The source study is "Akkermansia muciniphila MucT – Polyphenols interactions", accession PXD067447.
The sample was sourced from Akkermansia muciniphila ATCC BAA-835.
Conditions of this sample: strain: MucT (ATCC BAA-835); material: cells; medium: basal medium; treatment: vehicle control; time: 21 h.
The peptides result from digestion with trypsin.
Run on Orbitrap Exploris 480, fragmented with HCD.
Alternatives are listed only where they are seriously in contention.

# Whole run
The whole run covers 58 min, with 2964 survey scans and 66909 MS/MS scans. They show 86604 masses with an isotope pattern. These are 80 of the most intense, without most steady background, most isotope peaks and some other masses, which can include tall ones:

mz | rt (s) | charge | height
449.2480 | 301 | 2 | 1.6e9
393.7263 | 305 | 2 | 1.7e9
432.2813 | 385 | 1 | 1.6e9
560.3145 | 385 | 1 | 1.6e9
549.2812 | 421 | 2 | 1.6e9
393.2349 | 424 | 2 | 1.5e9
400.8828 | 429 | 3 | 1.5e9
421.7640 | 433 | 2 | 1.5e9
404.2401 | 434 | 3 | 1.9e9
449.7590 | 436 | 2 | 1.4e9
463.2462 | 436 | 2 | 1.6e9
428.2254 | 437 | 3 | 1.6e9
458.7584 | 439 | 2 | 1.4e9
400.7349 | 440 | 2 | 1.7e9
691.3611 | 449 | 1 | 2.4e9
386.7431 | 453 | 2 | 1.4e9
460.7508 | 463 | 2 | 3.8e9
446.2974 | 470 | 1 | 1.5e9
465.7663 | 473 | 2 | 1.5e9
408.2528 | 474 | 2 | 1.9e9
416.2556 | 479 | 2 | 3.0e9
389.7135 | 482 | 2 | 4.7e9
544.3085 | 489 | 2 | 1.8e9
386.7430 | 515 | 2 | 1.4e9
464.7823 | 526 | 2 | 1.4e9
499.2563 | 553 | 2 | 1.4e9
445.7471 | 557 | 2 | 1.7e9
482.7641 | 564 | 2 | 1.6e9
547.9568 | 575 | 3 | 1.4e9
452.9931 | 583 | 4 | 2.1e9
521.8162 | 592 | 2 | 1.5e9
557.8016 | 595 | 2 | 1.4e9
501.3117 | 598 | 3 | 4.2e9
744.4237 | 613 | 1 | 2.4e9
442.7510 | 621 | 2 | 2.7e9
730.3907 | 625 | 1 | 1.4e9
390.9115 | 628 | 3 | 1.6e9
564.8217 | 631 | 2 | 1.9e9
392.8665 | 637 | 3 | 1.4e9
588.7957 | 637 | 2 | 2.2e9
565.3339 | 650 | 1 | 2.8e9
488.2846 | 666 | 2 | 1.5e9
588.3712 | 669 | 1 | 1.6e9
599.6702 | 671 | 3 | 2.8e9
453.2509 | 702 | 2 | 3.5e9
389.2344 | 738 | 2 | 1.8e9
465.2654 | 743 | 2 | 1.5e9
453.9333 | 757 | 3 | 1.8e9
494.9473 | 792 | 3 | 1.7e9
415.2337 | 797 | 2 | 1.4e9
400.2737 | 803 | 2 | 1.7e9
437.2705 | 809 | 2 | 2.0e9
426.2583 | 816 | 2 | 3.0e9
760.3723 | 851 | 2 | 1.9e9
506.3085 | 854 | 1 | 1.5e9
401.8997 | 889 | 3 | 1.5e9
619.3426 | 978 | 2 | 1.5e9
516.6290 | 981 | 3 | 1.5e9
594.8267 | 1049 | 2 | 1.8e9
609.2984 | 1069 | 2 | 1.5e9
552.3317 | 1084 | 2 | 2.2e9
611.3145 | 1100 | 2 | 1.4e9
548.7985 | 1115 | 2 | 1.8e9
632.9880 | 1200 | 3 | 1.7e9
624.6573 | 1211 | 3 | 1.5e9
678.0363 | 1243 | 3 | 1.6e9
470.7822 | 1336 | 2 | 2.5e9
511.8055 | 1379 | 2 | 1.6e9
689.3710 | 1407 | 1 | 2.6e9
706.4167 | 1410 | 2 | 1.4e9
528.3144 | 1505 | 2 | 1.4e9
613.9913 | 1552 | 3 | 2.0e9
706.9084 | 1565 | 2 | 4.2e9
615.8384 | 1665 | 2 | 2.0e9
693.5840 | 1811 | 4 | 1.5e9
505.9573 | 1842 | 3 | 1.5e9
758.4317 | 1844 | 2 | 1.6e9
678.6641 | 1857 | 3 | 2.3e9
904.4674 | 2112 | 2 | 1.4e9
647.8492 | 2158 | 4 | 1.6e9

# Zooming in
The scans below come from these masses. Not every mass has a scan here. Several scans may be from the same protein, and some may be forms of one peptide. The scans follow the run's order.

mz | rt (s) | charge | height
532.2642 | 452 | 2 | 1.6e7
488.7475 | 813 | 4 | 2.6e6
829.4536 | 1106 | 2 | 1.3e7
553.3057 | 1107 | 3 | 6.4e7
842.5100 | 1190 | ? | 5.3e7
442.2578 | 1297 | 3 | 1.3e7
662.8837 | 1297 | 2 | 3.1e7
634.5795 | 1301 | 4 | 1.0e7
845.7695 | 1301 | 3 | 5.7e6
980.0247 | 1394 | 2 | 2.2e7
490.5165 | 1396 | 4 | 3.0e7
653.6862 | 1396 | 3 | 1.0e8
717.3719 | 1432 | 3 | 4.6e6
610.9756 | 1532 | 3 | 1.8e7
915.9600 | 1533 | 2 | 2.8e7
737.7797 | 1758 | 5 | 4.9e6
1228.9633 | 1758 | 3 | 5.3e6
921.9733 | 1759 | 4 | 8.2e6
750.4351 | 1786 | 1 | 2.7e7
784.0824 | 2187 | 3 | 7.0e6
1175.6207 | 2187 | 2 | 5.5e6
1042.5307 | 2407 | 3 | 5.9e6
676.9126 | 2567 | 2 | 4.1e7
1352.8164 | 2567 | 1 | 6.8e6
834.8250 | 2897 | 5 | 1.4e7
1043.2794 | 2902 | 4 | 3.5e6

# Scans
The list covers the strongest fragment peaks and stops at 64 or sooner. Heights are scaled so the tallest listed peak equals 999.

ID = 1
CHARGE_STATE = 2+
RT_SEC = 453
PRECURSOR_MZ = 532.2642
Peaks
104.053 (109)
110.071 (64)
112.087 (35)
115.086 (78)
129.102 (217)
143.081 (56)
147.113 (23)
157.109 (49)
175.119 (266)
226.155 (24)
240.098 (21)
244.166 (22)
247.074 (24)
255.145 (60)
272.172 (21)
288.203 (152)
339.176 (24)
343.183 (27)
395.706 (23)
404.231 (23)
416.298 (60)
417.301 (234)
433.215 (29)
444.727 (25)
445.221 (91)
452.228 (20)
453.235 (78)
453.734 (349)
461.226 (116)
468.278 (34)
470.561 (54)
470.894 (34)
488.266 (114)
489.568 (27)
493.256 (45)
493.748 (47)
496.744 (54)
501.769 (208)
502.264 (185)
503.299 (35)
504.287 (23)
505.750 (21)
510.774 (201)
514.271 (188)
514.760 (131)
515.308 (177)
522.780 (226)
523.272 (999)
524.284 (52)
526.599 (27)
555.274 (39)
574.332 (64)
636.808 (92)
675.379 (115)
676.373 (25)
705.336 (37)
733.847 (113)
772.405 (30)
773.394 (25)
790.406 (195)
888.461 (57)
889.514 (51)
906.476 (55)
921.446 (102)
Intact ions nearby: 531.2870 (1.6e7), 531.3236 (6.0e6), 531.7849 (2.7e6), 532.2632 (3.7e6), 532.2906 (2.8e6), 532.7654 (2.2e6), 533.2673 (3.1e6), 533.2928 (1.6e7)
Ranked matches:
1. AAMDTAAREK (99%)
From: mannose-1-phosphate guanylyltransferase (Amuc_1192, B2URD2)
Ion assignments: 104.053: Imm-M, 112.087: Imm-R-NH3, 115.086: a2, 129.102: y1-H2O, 143.081: b2, 147.113: y1, 395.706: y7^2, 461.226: y8^2, 496.744: y9^2, 503.299: y4, 574.332: y5, 675.379: y6, 790.406: y7, 921.446: y8

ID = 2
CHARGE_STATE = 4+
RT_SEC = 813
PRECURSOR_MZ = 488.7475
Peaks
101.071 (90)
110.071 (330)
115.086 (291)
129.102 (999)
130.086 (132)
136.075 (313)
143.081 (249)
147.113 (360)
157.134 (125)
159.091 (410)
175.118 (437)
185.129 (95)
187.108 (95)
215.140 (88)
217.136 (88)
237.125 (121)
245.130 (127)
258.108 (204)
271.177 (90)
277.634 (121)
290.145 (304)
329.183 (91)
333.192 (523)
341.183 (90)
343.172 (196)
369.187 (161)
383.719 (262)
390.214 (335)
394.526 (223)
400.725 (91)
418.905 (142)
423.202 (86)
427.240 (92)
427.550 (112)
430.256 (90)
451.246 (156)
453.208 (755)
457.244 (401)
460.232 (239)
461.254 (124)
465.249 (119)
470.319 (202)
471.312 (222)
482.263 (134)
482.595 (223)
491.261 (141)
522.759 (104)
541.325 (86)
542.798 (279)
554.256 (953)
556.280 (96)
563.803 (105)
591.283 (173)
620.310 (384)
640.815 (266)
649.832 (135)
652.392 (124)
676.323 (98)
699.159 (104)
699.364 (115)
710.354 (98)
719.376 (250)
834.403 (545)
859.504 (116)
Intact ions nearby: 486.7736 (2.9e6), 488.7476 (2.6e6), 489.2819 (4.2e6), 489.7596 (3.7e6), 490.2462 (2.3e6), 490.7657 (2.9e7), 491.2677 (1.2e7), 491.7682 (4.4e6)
Ranked matches:
1. DGIHKVNYKADGVTYDR via the M+1 peak (99%)
From: Glycosyl hydrolase (Amuc_1120, B2UR61)
Ion assignments: 110.071: Imm-H, 136.075: Imm-Y, 175.118: y1, 277.634: y4^2, 290.145: y2, 423.202: b4, 453.208: y3, 554.256: y4, 563.803: b10^2, 640.815: b12-H2O^2, 649.832: b12^2, 699.364: b13^2, 710.354: y6

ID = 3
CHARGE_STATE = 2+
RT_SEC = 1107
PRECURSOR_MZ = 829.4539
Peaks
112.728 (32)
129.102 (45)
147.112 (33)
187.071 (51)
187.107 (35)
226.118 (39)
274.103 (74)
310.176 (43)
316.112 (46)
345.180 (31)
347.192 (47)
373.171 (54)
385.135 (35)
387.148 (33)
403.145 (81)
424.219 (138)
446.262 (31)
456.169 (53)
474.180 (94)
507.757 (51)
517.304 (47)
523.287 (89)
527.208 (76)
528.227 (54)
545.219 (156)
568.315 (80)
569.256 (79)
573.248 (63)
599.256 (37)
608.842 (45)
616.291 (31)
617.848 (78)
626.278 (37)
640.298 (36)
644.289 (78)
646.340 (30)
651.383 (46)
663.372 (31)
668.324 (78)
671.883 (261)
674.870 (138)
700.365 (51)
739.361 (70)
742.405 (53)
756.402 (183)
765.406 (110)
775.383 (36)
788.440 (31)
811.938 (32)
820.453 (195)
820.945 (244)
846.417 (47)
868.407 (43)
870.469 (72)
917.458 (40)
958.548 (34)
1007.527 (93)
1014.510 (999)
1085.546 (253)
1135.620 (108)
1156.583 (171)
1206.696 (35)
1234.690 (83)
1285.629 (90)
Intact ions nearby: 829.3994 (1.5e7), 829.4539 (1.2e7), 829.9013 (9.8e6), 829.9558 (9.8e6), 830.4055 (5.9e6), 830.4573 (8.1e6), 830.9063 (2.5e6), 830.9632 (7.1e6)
Ranked matches:
1. SLDLRDGIHKVNYK (99%)
From: Glycosyl hydrolase (Amuc_1120, B2UR61)
Ion assignments: 129.102: y1-H2O, 147.112: y1, 310.176: y2, 424.219: y3, 523.287: y4, 568.315: b10^2, 608.842: b11-H2O^2, 617.848: b11^2, 651.383: y5, 663.372: y11-NH3^2, 671.883: y11^2, 674.870: b12^2, 700.365: b6, 756.402: b13^2, 788.440: y6, 820.453: parent-H2O^2, 820.945: parent-NH3^2, 870.469: b8, 958.548: y8, 1007.527: b9, 1135.620: b10, 1206.696: a11, 1234.690: b11
Likely also present: VSGEEAAPAAEEAVAEK, 2+, precursor 829.40. Ions: 187.107: b2, 347.192: y3, 373.171: b4, 446.262: y4, 573.248: b6, 644.289: b7, 646.340: y6, 775.383: y7, 846.417: y8, 917.458: y9, 1014.510: y10, 1085.546: y11, 1156.583: y12, 1285.629: y13

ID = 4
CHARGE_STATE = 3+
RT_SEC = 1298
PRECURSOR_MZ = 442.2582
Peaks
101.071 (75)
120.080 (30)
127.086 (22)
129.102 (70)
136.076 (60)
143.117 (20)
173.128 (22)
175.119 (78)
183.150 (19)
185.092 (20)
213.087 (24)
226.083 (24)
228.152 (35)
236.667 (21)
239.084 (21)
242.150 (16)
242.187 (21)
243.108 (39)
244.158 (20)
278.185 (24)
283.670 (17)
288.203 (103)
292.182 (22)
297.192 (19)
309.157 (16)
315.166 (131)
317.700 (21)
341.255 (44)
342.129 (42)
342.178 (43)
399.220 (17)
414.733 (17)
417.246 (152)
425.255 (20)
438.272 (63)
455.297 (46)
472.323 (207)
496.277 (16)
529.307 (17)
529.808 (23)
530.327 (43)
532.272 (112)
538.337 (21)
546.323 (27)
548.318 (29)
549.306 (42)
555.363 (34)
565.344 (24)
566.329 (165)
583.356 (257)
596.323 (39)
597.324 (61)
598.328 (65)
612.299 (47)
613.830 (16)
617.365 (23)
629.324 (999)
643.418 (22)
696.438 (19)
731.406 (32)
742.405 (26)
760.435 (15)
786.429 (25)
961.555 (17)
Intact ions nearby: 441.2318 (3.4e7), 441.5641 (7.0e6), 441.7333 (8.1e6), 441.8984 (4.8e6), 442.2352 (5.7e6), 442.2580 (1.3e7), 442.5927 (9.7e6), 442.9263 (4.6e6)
Ranked matches:
1. KIVNQLPDELR (99%)
From: mannose-1-phosphate guanylyltransferase (Amuc_1192, B2URD2)
Ion assignments: 101.071: Imm-Q, 175.119: y1, 185.092: int. PD-CO, 213.087: int. PD, 228.152: b4^2, 242.150: int. QL, 242.187: b2, 243.108: int. NQ, 283.670: b5-NH3^2, 288.203: y2, 292.182: b5^2, 315.166: y5^2, 341.255: b3, 342.129: int. PDE, 342.178: int. VNQ, 417.246: y3, 438.272: b4-NH3, 455.297: b4, 532.272: y4, 555.363: a5, 565.344: b5-H2O, 566.329: b5-NH3, 583.356: b5, 612.299: y5-NH3, 629.324: y5, 696.438: b6, 742.405: y6

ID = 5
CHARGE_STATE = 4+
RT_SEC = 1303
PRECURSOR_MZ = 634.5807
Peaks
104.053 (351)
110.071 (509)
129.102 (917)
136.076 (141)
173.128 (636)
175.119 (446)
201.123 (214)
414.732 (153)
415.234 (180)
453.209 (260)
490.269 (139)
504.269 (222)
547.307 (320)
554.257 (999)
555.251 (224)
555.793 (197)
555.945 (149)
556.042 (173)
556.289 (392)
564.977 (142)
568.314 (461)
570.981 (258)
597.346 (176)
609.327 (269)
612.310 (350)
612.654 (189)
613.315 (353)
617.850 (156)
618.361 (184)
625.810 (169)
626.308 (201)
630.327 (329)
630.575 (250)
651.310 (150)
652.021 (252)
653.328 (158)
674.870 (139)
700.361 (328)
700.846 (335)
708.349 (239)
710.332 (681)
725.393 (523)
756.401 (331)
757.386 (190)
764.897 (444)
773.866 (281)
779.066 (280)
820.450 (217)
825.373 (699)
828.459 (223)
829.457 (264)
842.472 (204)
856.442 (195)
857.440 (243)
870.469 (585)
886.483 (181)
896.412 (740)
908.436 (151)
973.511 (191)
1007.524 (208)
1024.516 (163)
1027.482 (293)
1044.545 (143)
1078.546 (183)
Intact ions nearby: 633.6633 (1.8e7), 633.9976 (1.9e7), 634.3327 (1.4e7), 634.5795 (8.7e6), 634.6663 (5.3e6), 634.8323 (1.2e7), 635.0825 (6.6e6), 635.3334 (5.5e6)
Compared with scan 3, the neutral mass is about 877.40 Da heavier. Shared peaks include that scan's b6, b8, b9, b10^2, b11^2, b12^2 and b13^2. Shifted by that mass: that scan's y1 to 1024.516 (y9 here).
Ranked matches:
1. SLDLRDGIHKVNYKADGVTYDR (99%)
From: Glycosyl hydrolase (Amuc_1120, B2UR61)
Ion assignments: 110.071: Imm-H, 136.076: Imm-Y, 173.128: a2, 175.119: y1, 201.123: b2, 453.209: y3, 504.269: b9^2, 547.307: b14^3, 554.257: y4, 555.793: y19^4, 555.945: y14^3, 556.042: y19^4 iso1, 556.289: y19^4 iso2, 568.314: b10^2, 570.981: b15^3, 609.327: b16^3, 612.654: y16^3, 617.850: b11^2, 630.327: parent-NH3^4, 630.575: parent-NH3^4 iso1, 651.310: y11^2, 653.328: y5, 674.870: b12^2, 700.361: b6, 700.846: y12^2, 756.401: b13^2, 757.386: b7, 764.897: y13^2, 779.066: y20^3, 820.450: b14^2, 825.373: y7, 842.472: a8, 870.469: b8, 896.412: y8, 1007.524: b9, 1024.516: y9

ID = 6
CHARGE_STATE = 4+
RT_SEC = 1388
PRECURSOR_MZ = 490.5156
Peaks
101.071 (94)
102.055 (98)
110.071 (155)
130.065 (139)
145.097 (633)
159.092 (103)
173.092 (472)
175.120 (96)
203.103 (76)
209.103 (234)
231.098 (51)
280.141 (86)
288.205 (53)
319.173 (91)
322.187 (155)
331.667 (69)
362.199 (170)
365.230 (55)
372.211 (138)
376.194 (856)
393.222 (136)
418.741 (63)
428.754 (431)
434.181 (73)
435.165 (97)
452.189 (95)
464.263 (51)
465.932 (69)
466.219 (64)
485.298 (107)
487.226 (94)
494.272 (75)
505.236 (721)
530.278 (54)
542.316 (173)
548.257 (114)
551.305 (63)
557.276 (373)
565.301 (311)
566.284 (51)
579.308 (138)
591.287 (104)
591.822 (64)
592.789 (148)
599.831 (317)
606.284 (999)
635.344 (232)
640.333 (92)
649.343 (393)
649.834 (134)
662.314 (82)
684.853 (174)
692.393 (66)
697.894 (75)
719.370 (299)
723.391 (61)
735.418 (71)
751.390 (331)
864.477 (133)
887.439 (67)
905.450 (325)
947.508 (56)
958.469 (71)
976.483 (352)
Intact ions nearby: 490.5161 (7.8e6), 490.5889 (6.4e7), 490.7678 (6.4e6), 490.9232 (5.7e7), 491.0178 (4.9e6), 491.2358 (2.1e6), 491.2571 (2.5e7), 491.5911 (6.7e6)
Ranked matches:
1. QAHDIPVDNIISEPVRR (99%)
From: mannose-1-phosphate guanylyltransferase (Amuc_1192, B2URD2)
Ion assignments: 101.071: a1, 102.055: Imm-E, 110.071: Imm-H, 175.120: y1, 331.667: b6^2, 372.211: y6^2, 428.754: y7^2, 434.181: b4-H2O, 435.165: b4-NH3, 452.189: b4, 485.298: y8^2, 487.226: b9-NH3^2, 542.316: y9^2, 599.831: y10^2, 697.894: y12^2
Likely also present: TAIAHAWLTEGSGR, 3+, precursor 490.59. Ions: 173.092: b2, 319.173: y3, 376.194: y4, 494.272: b5, 505.236: y5, 606.284: y6, 719.370: y7, 751.390: b7, 864.477: b8, 905.450: y8, 976.483: y9

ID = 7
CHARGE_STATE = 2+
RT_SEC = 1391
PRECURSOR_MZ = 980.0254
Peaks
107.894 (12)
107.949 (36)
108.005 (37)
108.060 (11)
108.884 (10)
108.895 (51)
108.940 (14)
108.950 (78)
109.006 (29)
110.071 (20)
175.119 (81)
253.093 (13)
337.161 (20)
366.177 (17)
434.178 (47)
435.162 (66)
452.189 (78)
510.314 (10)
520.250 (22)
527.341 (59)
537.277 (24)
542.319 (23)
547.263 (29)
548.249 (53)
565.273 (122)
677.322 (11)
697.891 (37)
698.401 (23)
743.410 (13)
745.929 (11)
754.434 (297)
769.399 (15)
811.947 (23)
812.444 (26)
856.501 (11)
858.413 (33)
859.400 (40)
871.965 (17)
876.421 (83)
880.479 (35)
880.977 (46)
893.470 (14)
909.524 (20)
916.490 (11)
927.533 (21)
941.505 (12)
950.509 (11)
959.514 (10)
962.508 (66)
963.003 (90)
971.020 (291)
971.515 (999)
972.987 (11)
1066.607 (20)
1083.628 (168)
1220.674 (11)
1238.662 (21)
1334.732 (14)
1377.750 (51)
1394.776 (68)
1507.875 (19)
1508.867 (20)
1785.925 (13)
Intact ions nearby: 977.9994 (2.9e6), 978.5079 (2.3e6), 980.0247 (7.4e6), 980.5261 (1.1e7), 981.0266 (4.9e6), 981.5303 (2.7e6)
Same neutral mass as scan 6, in a different charge state and at about the same time. The peaks in common include scan 6's b4, y1, y9^2 and y12^2.
Ranked matches:
1. QAHDIPVDNIISEPVRR (99%)
From: mannose-1-phosphate guanylyltransferase (Amuc_1192, B2URD2)
Ion assignments: 110.071: Imm-H, 175.119: y1, 253.093: int. HD, 337.161: b3, 366.177: int. HDI, 434.178: b4-H2O, 435.162: b4-NH3, 452.189: b4, 510.314: y4-NH3, 527.341: y4, 537.277: a5, 542.319: y9^2, 547.263: b5-H2O, 548.249: b5-NH3, 565.273: b5, 697.891: y12^2, 743.410: y6, 754.434: y13^2, 811.947: y14^2, 812.444: y14^2 iso1, 856.501: y7, 858.413: b8-H2O, 859.400: b8-NH3, 871.965: y15-NH3^2, 876.421: b8, 880.479: y15^2, 880.977: y15^2 iso1, 971.020: parent-H2O^2, 971.515: parent-NH3^2, 1066.607: y9-NH3, 1083.628: y9, 1377.750: y12-NH3, 1394.776: y12

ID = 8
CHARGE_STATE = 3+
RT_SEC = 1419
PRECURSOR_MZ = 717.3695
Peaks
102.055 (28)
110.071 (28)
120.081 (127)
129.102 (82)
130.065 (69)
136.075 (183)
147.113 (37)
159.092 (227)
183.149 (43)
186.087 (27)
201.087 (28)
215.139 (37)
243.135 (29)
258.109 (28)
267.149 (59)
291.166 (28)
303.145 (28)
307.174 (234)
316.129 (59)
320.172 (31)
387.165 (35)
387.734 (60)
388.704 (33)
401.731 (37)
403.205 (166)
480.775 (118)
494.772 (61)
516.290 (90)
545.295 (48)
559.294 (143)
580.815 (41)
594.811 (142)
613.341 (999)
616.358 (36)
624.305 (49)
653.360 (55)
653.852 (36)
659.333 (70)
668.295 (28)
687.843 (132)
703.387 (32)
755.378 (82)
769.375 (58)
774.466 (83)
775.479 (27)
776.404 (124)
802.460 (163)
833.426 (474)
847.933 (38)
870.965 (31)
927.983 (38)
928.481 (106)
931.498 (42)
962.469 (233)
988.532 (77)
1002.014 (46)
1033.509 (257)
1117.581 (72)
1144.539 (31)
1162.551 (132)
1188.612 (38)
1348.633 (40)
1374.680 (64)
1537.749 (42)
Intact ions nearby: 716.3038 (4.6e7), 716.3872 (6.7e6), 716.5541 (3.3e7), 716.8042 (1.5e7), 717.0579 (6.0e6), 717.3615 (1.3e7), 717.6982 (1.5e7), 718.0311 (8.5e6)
Ranked matches:
1. YRKPASVWEAEGYPIGNGR (90%)
From: Glycosyl hydrolase (Amuc_1120, B2UR61)
Ion assignments: 102.055: Imm-E, 136.075: Imm-Y, 159.092: Imm-W, 201.087: int. EA, 258.109: int. AEG, 303.145: b2-NH3, 307.174: y6^2, 316.129: int. WE, 320.172: b2, 387.165: int. WEA, 388.704: y7^2, 401.731: b7^2, 403.205: y4, 494.772: b8^2, 516.290: y5, 559.294: b9^2, 594.811: b10^2, 613.341: y6, 616.358: b5, 659.333: b11^2, 687.843: b12^2, 703.387: b6, 769.375: b13^2, 774.466: a7, 776.404: y7, 802.460: b7, 833.426: y8, 962.469: y9, 988.532: b8, 1033.509: y10, 1117.581: b9, 1144.539: y11-H2O, 1162.551: y11, 1188.612: b10, 1348.633: y12, 1374.680: b12, 1537.749: b13

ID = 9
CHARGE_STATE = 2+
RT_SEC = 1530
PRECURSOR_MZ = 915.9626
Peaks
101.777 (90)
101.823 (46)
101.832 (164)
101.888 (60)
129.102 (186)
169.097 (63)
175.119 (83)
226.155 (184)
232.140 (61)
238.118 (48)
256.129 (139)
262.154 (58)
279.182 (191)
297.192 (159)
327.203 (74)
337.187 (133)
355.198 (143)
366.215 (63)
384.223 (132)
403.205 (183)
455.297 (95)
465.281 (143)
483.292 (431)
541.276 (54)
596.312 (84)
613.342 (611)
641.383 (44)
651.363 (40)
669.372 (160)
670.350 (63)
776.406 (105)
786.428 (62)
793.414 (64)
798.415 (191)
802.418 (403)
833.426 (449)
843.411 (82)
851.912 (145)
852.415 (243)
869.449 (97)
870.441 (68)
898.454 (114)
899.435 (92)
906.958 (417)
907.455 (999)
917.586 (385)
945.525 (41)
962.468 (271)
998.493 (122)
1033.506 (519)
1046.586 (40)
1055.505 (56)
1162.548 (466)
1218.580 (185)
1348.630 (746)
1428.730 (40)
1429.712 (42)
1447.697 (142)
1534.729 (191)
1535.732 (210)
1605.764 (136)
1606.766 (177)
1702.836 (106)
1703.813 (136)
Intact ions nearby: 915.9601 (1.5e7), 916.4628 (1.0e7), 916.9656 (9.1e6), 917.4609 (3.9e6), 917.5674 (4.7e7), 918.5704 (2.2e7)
Compared with scan 8, this peptide measures about 319.18 Da lighter. The peaks in common include scan 8's y4, y6, y7, y8, y9, y10, y11 and y12. Shifted by that mass: scan 8's b7 to 483.292 (b5 here), b9 to 798.415 (b7 here), b10 to 869.449 (b8 here), b13 to 1218.580 (b11 here).
Ranked matches:
1. KPASVWEAEGYPIGNGR (99%)
From: Glycosyl hydrolase (Amuc_1120, B2UR61)
Ion assignments: 169.097: int. PA, 175.119: y1, 226.155: b2, 232.140: y2, 238.118: int. PAS-H2O, 256.129: int. PAS, 279.182: b3-H2O, 297.192: b3, 355.198: int. PASV, 366.215: b4-H2O, 384.223: b4, 403.205: y4, 455.297: a5, 465.281: b5-H2O, 483.292: b5, 541.276: int. PASVW, 596.312: y6-NH3, 613.342: y6, 651.363: b6-H2O, 669.372: b6, 776.406: y7, 798.415: b7, 833.426: y8, 851.912: y16^2, 852.415: y16^2 iso1, 869.449: b8, 906.958: parent-H2O^2, 907.455: parent-NH3^2, 962.468: y9, 998.493: b9, 1033.506: y10, 1162.548: y11, 1218.580: b11, 1348.630: y12, 1447.697: y13, 1534.729: y14, 1535.732: y14 iso1, 1605.764: y15, 1606.766: y15 iso1

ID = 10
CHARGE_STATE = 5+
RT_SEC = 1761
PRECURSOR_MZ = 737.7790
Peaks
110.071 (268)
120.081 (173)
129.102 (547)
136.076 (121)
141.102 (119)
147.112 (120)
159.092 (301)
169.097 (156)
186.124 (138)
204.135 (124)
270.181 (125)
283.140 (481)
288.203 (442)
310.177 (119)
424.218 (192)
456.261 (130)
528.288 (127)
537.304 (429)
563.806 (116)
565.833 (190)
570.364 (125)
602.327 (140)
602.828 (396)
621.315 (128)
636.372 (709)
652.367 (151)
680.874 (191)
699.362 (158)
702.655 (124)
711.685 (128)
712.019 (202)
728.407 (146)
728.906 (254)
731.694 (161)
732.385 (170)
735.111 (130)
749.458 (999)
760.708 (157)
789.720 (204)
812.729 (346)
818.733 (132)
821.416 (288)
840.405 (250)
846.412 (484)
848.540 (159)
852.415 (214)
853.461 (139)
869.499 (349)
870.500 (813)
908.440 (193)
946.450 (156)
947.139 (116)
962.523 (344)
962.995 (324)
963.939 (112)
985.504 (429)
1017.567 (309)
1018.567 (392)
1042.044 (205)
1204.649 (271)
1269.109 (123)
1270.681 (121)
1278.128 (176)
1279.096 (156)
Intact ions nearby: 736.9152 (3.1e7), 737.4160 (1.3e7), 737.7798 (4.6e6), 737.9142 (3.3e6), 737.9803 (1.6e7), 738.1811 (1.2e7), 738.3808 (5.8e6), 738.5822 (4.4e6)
Ranked matches:
1. DGIHKVNYKADGVTYDREAFSSTPANVLVLNYK (99%)
From: Glycosyl hydrolase (Amuc_1120, B2UR61)
Ion assignments: 110.071: Imm-H, 120.081: Imm-F, 129.102: y1-H2O, 136.076: Imm-Y, 147.112: y1, 283.140: int. PAN, 310.177: y2, 424.218: y3, 528.288: b9^2, 537.304: y4, 563.806: b10^2, 565.833: y10^2, 621.315: b11^2, 636.372: y5, 699.362: b13^2, 711.685: b19^3, 712.019: b19^3 iso1, 749.458: y6, 760.708: b20^3, 789.720: b21^3, 818.733: b22^3, 848.540: y7, 852.415: b23^3, 908.440: b25^3, 946.450: b26^3, 1269.109: b23-H2O^2, 1278.128: b23^2

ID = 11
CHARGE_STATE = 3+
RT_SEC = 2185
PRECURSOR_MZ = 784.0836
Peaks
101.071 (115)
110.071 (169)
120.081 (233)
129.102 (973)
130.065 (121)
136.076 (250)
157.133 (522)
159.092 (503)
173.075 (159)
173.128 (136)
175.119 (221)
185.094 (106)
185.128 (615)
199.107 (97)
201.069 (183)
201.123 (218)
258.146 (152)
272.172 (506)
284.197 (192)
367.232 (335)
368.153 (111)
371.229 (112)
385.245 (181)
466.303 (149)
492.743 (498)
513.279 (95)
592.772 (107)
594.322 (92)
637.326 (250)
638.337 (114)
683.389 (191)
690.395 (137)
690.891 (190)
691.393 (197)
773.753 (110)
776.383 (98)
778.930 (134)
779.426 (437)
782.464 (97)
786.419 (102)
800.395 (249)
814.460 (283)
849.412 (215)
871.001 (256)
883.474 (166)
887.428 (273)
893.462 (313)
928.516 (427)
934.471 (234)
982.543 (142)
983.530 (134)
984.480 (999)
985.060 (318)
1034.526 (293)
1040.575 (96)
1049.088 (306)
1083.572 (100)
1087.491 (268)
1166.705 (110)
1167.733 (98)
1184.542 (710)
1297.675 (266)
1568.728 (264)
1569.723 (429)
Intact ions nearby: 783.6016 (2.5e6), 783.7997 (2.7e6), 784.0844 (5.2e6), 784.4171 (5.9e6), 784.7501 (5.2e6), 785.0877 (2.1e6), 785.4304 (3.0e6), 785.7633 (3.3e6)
Ranked matches:
1. ALVTVGIKPTWPCPSYGYIER (99%)
From: mannose-1-phosphate guanylyltransferase (Amuc_1192, B2URD2)
Ion assignments: 136.076: Imm-Y, 157.133: a2, 159.092: Imm-W, 173.075: int. PC-CO, 173.128: int. VT-CO, 175.119: y1, 185.094: int. PS, 185.128: b2, 199.107: int. PT, 201.069: int. PC, 201.123: int. VT, 258.146: int. TVG, 284.197: b3, 367.232: b4-H2O, 371.229: int. TVGI, 385.245: b4, 466.303: b5-H2O, 492.743: y8^2, 592.772: y10^2, 637.326: y5, 800.395: y6, 887.428: y7, 984.480: y8, 1087.491: y9, 1166.705: b11, 1184.542: y10, 1568.728: y13, 1569.723: y13 iso1

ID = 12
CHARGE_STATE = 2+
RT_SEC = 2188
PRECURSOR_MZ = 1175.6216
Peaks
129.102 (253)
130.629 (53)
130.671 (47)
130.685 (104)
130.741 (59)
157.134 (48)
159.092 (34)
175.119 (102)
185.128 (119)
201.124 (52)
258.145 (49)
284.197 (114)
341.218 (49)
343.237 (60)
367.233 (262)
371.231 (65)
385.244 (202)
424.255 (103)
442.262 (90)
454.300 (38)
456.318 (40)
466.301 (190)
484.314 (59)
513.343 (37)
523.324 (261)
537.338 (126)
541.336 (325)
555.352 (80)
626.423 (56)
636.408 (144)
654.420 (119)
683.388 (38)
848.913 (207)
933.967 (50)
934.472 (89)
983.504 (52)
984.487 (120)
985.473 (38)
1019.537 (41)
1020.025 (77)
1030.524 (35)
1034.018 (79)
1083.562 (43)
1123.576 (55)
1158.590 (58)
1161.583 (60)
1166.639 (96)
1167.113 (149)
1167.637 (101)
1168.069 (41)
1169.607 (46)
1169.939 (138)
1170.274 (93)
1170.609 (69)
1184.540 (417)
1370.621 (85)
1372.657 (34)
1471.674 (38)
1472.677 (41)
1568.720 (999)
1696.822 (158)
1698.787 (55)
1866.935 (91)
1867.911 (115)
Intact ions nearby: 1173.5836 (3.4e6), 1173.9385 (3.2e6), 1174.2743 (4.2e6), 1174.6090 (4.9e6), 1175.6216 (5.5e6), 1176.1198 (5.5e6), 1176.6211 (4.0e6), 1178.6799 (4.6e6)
Same neutral mass as scan 11, at another charge and at about the same time. The peaks in common include scan 11's b2, b3, b4, y1, y8, y10 and y13.
Ranked matches:
1. ALVTVGIKPTWPCPSYGYIER (99%)
From: mannose-1-phosphate guanylyltransferase (Amuc_1192, B2URD2)
Ion assignments: 157.134: a2, 159.092: Imm-W, 175.119: y1, 185.128: b2, 201.124: int. VT, 258.145: int. TVG, 284.197: b3, 367.233: b4-H2O, 371.231: int. TVGI, 385.244: b4, 456.318: a5, 466.301: b5-H2O, 484.314: b5, 513.343: a6, 523.324: b6-H2O, 541.336: b6, 626.423: a7, 636.408: b7-H2O, 654.420: b7, 848.913: y14^2, 933.967: y16^2, 934.472: y16^2 iso1, 983.504: y17^2, 984.487: y8, 1034.018: y18^2, 1083.562: y19^2, 1167.113: parent-NH3^2, 1184.540: y10, 1370.621: y11, 1471.674: y12, 1472.677: y12 iso1, 1568.720: y13, 1696.822: y14, 1866.935: y16

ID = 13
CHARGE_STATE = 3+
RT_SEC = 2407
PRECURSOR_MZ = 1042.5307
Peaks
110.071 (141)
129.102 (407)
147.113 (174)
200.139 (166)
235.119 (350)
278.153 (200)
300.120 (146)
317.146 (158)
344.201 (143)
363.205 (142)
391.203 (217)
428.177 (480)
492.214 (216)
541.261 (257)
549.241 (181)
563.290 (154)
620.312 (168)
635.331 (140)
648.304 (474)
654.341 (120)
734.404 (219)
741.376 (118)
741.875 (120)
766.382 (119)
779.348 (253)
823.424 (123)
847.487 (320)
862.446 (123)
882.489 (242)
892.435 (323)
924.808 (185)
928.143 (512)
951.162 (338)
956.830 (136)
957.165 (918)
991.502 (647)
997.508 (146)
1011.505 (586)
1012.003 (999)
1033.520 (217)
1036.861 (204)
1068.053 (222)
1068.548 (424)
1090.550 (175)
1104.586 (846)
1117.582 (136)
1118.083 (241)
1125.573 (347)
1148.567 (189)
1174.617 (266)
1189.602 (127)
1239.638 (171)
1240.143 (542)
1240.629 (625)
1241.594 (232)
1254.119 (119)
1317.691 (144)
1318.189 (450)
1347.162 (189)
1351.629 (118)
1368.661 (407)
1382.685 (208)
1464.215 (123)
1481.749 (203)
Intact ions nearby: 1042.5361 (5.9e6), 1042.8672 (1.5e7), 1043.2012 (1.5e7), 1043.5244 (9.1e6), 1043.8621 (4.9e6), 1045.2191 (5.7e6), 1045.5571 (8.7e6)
Ranked matches:
1. AADPHGVMLVIPSDQLIQDQDSFRTLMK (99%)
From: mannose-1-phosphate guanylyltransferase (Amuc_1192, B2URD2)
Ion assignments: 110.071: Imm-H, 129.102: y1-H2O, 147.113: y1, 278.153: y2, 300.120: int. PSD, 344.201: int. VML, 428.177: int. PSDQ, 492.214: b5, 541.261: int. PSDQL, 549.241: b6, 563.290: y9^2, 620.312: a7, 635.331: int. PHGVML, 648.304: b7, 654.341: int. PSDQLI, 741.376: y12^2, 741.875: y12^2 iso1, 766.382: b15^2, 779.348: b8, 882.489: y7, 892.435: b9, 956.830: y25^3, 991.502: b10, 997.508: y8, 1011.505: y17^2, 1012.003: y17^2 iso1, 1036.861: parent-NH3^3, 1068.053: y18^2, 1068.548: y18^2 iso1, 1104.586: b11, 1117.582: y19^2, 1118.083: y19^2 iso1, 1125.573: y9, 1239.638: y21^2, 1317.691: y23^2, 1351.629: y11-NH3, 1368.661: y11, 1481.749: y12

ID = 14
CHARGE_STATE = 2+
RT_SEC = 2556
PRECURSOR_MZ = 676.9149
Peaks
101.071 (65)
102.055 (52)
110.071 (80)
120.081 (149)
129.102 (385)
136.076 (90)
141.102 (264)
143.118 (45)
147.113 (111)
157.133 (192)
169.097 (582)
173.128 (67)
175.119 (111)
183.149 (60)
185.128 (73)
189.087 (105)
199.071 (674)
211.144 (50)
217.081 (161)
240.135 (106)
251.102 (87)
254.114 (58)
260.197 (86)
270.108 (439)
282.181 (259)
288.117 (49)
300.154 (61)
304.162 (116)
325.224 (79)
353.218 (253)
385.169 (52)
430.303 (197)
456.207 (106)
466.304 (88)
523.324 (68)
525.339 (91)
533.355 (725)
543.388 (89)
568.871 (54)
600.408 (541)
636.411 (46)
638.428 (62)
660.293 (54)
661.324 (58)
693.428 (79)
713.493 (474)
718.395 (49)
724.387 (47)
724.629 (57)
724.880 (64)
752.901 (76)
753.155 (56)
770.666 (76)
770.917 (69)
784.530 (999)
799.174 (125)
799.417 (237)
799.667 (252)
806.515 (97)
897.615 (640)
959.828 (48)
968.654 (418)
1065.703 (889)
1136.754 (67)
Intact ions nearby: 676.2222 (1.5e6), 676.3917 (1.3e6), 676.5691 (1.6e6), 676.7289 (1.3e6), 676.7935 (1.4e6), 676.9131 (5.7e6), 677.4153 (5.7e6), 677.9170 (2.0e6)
Ranked matches:
1. DTAPAIALGIGLIK (99%)
From: mannose-1-phosphate guanylyltransferase (Amuc_1192, B2URD2)
Ion assignments: 129.102: y1-H2O, 141.102: int. AP-CO, 147.113: y1, 157.133: int. AI-CO, 169.097: int. AP, 185.128: int. AI, 189.087: a2, 199.071: b2-H2O, 217.081: b2, 240.135: int. APA, 260.197: y2, 270.108: b3-H2O, 282.181: int. PAI, 288.117: b3, 353.218: int. APAI, 385.169: b4, 430.303: y4, 456.207: b5, 466.304: int. PAIAL, 523.324: int. PAIALG, 533.355: y11^2, 543.388: y5, 568.871: y12^2, 600.408: y6, 713.493: y7, 784.530: y8, 897.615: y9, 968.654: y10, 1065.703: y11, 1136.754: y12

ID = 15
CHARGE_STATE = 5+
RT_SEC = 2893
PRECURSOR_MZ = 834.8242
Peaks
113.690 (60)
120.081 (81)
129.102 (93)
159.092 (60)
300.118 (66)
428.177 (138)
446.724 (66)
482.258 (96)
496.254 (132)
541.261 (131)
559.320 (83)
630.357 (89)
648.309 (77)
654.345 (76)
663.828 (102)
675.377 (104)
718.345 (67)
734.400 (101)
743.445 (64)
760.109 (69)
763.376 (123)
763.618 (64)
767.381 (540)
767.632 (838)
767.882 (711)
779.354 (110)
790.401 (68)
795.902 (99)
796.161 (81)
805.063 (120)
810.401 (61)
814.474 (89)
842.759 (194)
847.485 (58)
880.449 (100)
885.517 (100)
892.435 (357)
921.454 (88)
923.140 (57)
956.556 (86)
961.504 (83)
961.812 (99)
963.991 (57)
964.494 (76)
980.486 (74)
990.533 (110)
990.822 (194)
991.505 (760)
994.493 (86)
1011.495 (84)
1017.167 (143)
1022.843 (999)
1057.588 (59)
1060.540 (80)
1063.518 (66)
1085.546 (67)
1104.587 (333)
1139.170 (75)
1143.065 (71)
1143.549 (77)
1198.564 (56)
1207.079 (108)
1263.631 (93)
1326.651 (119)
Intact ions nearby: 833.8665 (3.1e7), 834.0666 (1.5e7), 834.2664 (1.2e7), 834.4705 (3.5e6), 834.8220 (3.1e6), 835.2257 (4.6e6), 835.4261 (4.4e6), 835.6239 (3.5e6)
Relative to scan 13, the neutral mass is about 1044.51 Da heavier. The peaks in common include scan 13's b7, b8, b9, b10 and b11. Shifted by that mass, divided by the ion's charge: scan 13's y9^2 to 1085.546 (y19^2 here), y12^2 to 1263.631 (y22^2 here).
Ranked matches:
1. AADPHGVMLVIPSDQLIQDQDSFRTLMKAAMDTAAREK (90%)
From: mannose-1-phosphate guanylyltransferase (Amuc_1192, B2URD2)
Ion assignments: 120.081: Imm-F, 129.102: y1-H2O, 300.118: int. PSD, 428.177: int. PSDQ, 446.724: b9^2, 496.254: b10^2, 541.261: int. PSDQL, 648.309: b7, 654.345: int. PSDQLI, 675.377: y6, 779.354: b8, 790.401: y7, 805.063: y21^3, 842.759: y22^3, 880.449: y23^3, 892.435: b9, 921.454: y8, 923.140: y24^3, 963.991: y17^2, 964.494: y17^2 iso1, 991.505: b10, 1022.843: y27^3, 1060.540: y28^3, 1063.518: y10, 1085.546: y19^2, 1104.587: b11, 1143.065: y20^2, 1198.564: y21-NH3^2, 1207.079: y21^2, 1263.631: y22^2

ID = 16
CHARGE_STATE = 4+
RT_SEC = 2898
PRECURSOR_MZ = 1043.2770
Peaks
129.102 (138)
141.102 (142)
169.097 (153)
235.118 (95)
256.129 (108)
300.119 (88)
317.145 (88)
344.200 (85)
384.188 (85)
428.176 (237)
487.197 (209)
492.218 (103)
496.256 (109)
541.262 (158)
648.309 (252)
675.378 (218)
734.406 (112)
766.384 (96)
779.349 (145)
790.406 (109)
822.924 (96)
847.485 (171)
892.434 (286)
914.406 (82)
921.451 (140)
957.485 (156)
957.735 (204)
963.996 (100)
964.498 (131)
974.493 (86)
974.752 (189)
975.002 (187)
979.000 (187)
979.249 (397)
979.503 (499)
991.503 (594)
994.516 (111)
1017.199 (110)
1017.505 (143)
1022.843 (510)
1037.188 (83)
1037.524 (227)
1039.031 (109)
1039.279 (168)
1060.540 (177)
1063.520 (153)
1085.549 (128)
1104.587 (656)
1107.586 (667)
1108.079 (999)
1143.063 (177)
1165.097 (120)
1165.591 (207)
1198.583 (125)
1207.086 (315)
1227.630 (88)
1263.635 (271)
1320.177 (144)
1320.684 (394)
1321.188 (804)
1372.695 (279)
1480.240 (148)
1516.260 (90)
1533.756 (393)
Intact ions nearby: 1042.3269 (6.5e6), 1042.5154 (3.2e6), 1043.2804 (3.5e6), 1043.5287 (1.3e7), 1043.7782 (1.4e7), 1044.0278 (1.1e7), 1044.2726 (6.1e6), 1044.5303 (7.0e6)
Same neutral mass as scan 15, at another charge and at about the same time. Recurring here: that scan's y10, y17^2, y19^2, y20^2, y21^2, y22^2, y27^3 and y28^3.
Ranked matches:
1. AADPHGVMLVIPSDQLIQDQDSFRTLMKAAMDTAAREK (90%)
From: mannose-1-phosphate guanylyltransferase (Amuc_1192, B2URD2)
Ion assignments: 129.102: y1-H2O, 300.119: int. PSD, 344.200: int. VML, 428.176: int. PSDQ, 492.218: b5, 496.256: b10^2, 541.262: int. PSDQL, 648.309: b7, 675.378: y6, 766.384: b15^2, 779.349: b8, 790.406: y7, 822.924: b16^2, 892.434: b9, 921.451: y8, 963.996: y17^2, 964.498: y17^2 iso1, 979.000: y35^4, 979.249: y35^4 iso1, 979.503: y35^4 iso2, 991.503: b10, 1022.843: y27^3, 1039.031: parent-NH3^4, 1039.279: parent-NH3^4 iso1, 1060.540: y28^3, 1063.520: y10, 1085.549: y19^2, 1104.587: b11, 1143.063: y20^2, 1198.583: y21-NH3^2, 1207.086: y21^2, 1263.635: y22^2, 1320.177: y23^2, 1320.684: y23^2 iso1, 1321.188: y23^2 iso2, 1533.756: y27^2

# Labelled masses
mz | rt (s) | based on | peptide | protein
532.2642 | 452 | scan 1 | AAMDTAAREK | mannose-1-phosphate guanylyltransferase (B2URD2)
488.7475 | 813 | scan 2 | DGIHKVNYKADGVTYDR via the M+1 peak | Glycosyl hydrolase (B2UR61)
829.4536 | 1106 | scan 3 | SLDLRDGIHKVNYK | Glycosyl hydrolase (B2UR61)
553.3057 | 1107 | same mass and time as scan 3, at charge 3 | SLDLRDGIHKVNYK | Glycosyl hydrolase (B2UR61)
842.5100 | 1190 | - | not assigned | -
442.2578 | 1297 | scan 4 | KIVNQLPDELR | mannose-1-phosphate guanylyltransferase (B2URD2)
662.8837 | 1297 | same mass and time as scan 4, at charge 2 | KIVNQLPDELR | mannose-1-phosphate guanylyltransferase (B2URD2)
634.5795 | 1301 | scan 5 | SLDLRDGIHKVNYKADGVTYDR | Glycosyl hydrolase (B2UR61)
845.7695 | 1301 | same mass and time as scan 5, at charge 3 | SLDLRDGIHKVNYKADGVTYDR | Glycosyl hydrolase (B2UR61)
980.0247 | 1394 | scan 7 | QAHDIPVDNIISEPVRR | mannose-1-phosphate guanylyltransferase (B2URD2)
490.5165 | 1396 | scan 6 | QAHDIPVDNIISEPVRR | mannose-1-phosphate guanylyltransferase (B2URD2)
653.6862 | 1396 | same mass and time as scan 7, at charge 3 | QAHDIPVDNIISEPVRR | mannose-1-phosphate guanylyltransferase (B2URD2)
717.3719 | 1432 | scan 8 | YRKPASVWEAEGYPIGNGR | Glycosyl hydrolase (B2UR61)
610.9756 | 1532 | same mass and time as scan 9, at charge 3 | KPASVWEAEGYPIGNGR | Glycosyl hydrolase (B2UR61)
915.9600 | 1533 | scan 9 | KPASVWEAEGYPIGNGR | Glycosyl hydrolase (B2UR61)
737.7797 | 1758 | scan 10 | DGIHKVNYKADGVTYDREAFSSTPANVLVLNYK | Glycosyl hydrolase (B2UR61)
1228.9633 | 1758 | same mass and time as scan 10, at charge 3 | DGIHKVNYKADGVTYDREAFSSTPANVLVLNYK | Glycosyl hydrolase (B2UR61)
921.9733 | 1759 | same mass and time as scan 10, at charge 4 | DGIHKVNYKADGVTYDREAFSSTPANVLVLNYK | Glycosyl hydrolase (B2UR61)
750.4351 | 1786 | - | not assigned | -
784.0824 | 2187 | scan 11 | ALVTVGIKPTWPCPSYGYIER | mannose-1-phosphate guanylyltransferase (B2URD2)
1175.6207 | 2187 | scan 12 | ALVTVGIKPTWPCPSYGYIER | mannose-1-phosphate guanylyltransferase (B2URD2)
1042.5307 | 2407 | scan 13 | AADPHGVMLVIPSDQLIQDQDSFRTLMK | mannose-1-phosphate guanylyltransferase (B2URD2)
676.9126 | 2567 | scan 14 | DTAPAIALGIGLIK | mannose-1-phosphate guanylyltransferase (B2URD2)
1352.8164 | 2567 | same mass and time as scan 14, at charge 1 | DTAPAIALGIGLIK | mannose-1-phosphate guanylyltransferase (B2URD2)
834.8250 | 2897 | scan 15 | AADPHGVMLVIPSDQLIQDQDSFRTLMKAAMDTAAREK | mannose-1-phosphate guanylyltransferase (B2URD2)
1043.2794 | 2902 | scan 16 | AADPHGVMLVIPSDQLIQDQDSFRTLMKAAMDTAAREK | mannose-1-phosphate guanylyltransferase (B2URD2)

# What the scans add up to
- Scans 1, 4, 6, 7, 11, 12, 13, 14, 15 and 16: 7 peptides of mannose-1-phosphate guanylyltransferase (Amuc_1192, B2URD2). These scans cover residues 69-158 and 342-352 of its 352 residues.
- Scans 2, 3, 5, 8, 9 and 10: 6 peptides of Glycosyl hydrolase (Amuc_1120, B2UR61). These scans cover residues 56-74 and 147-184 of its 796 residues.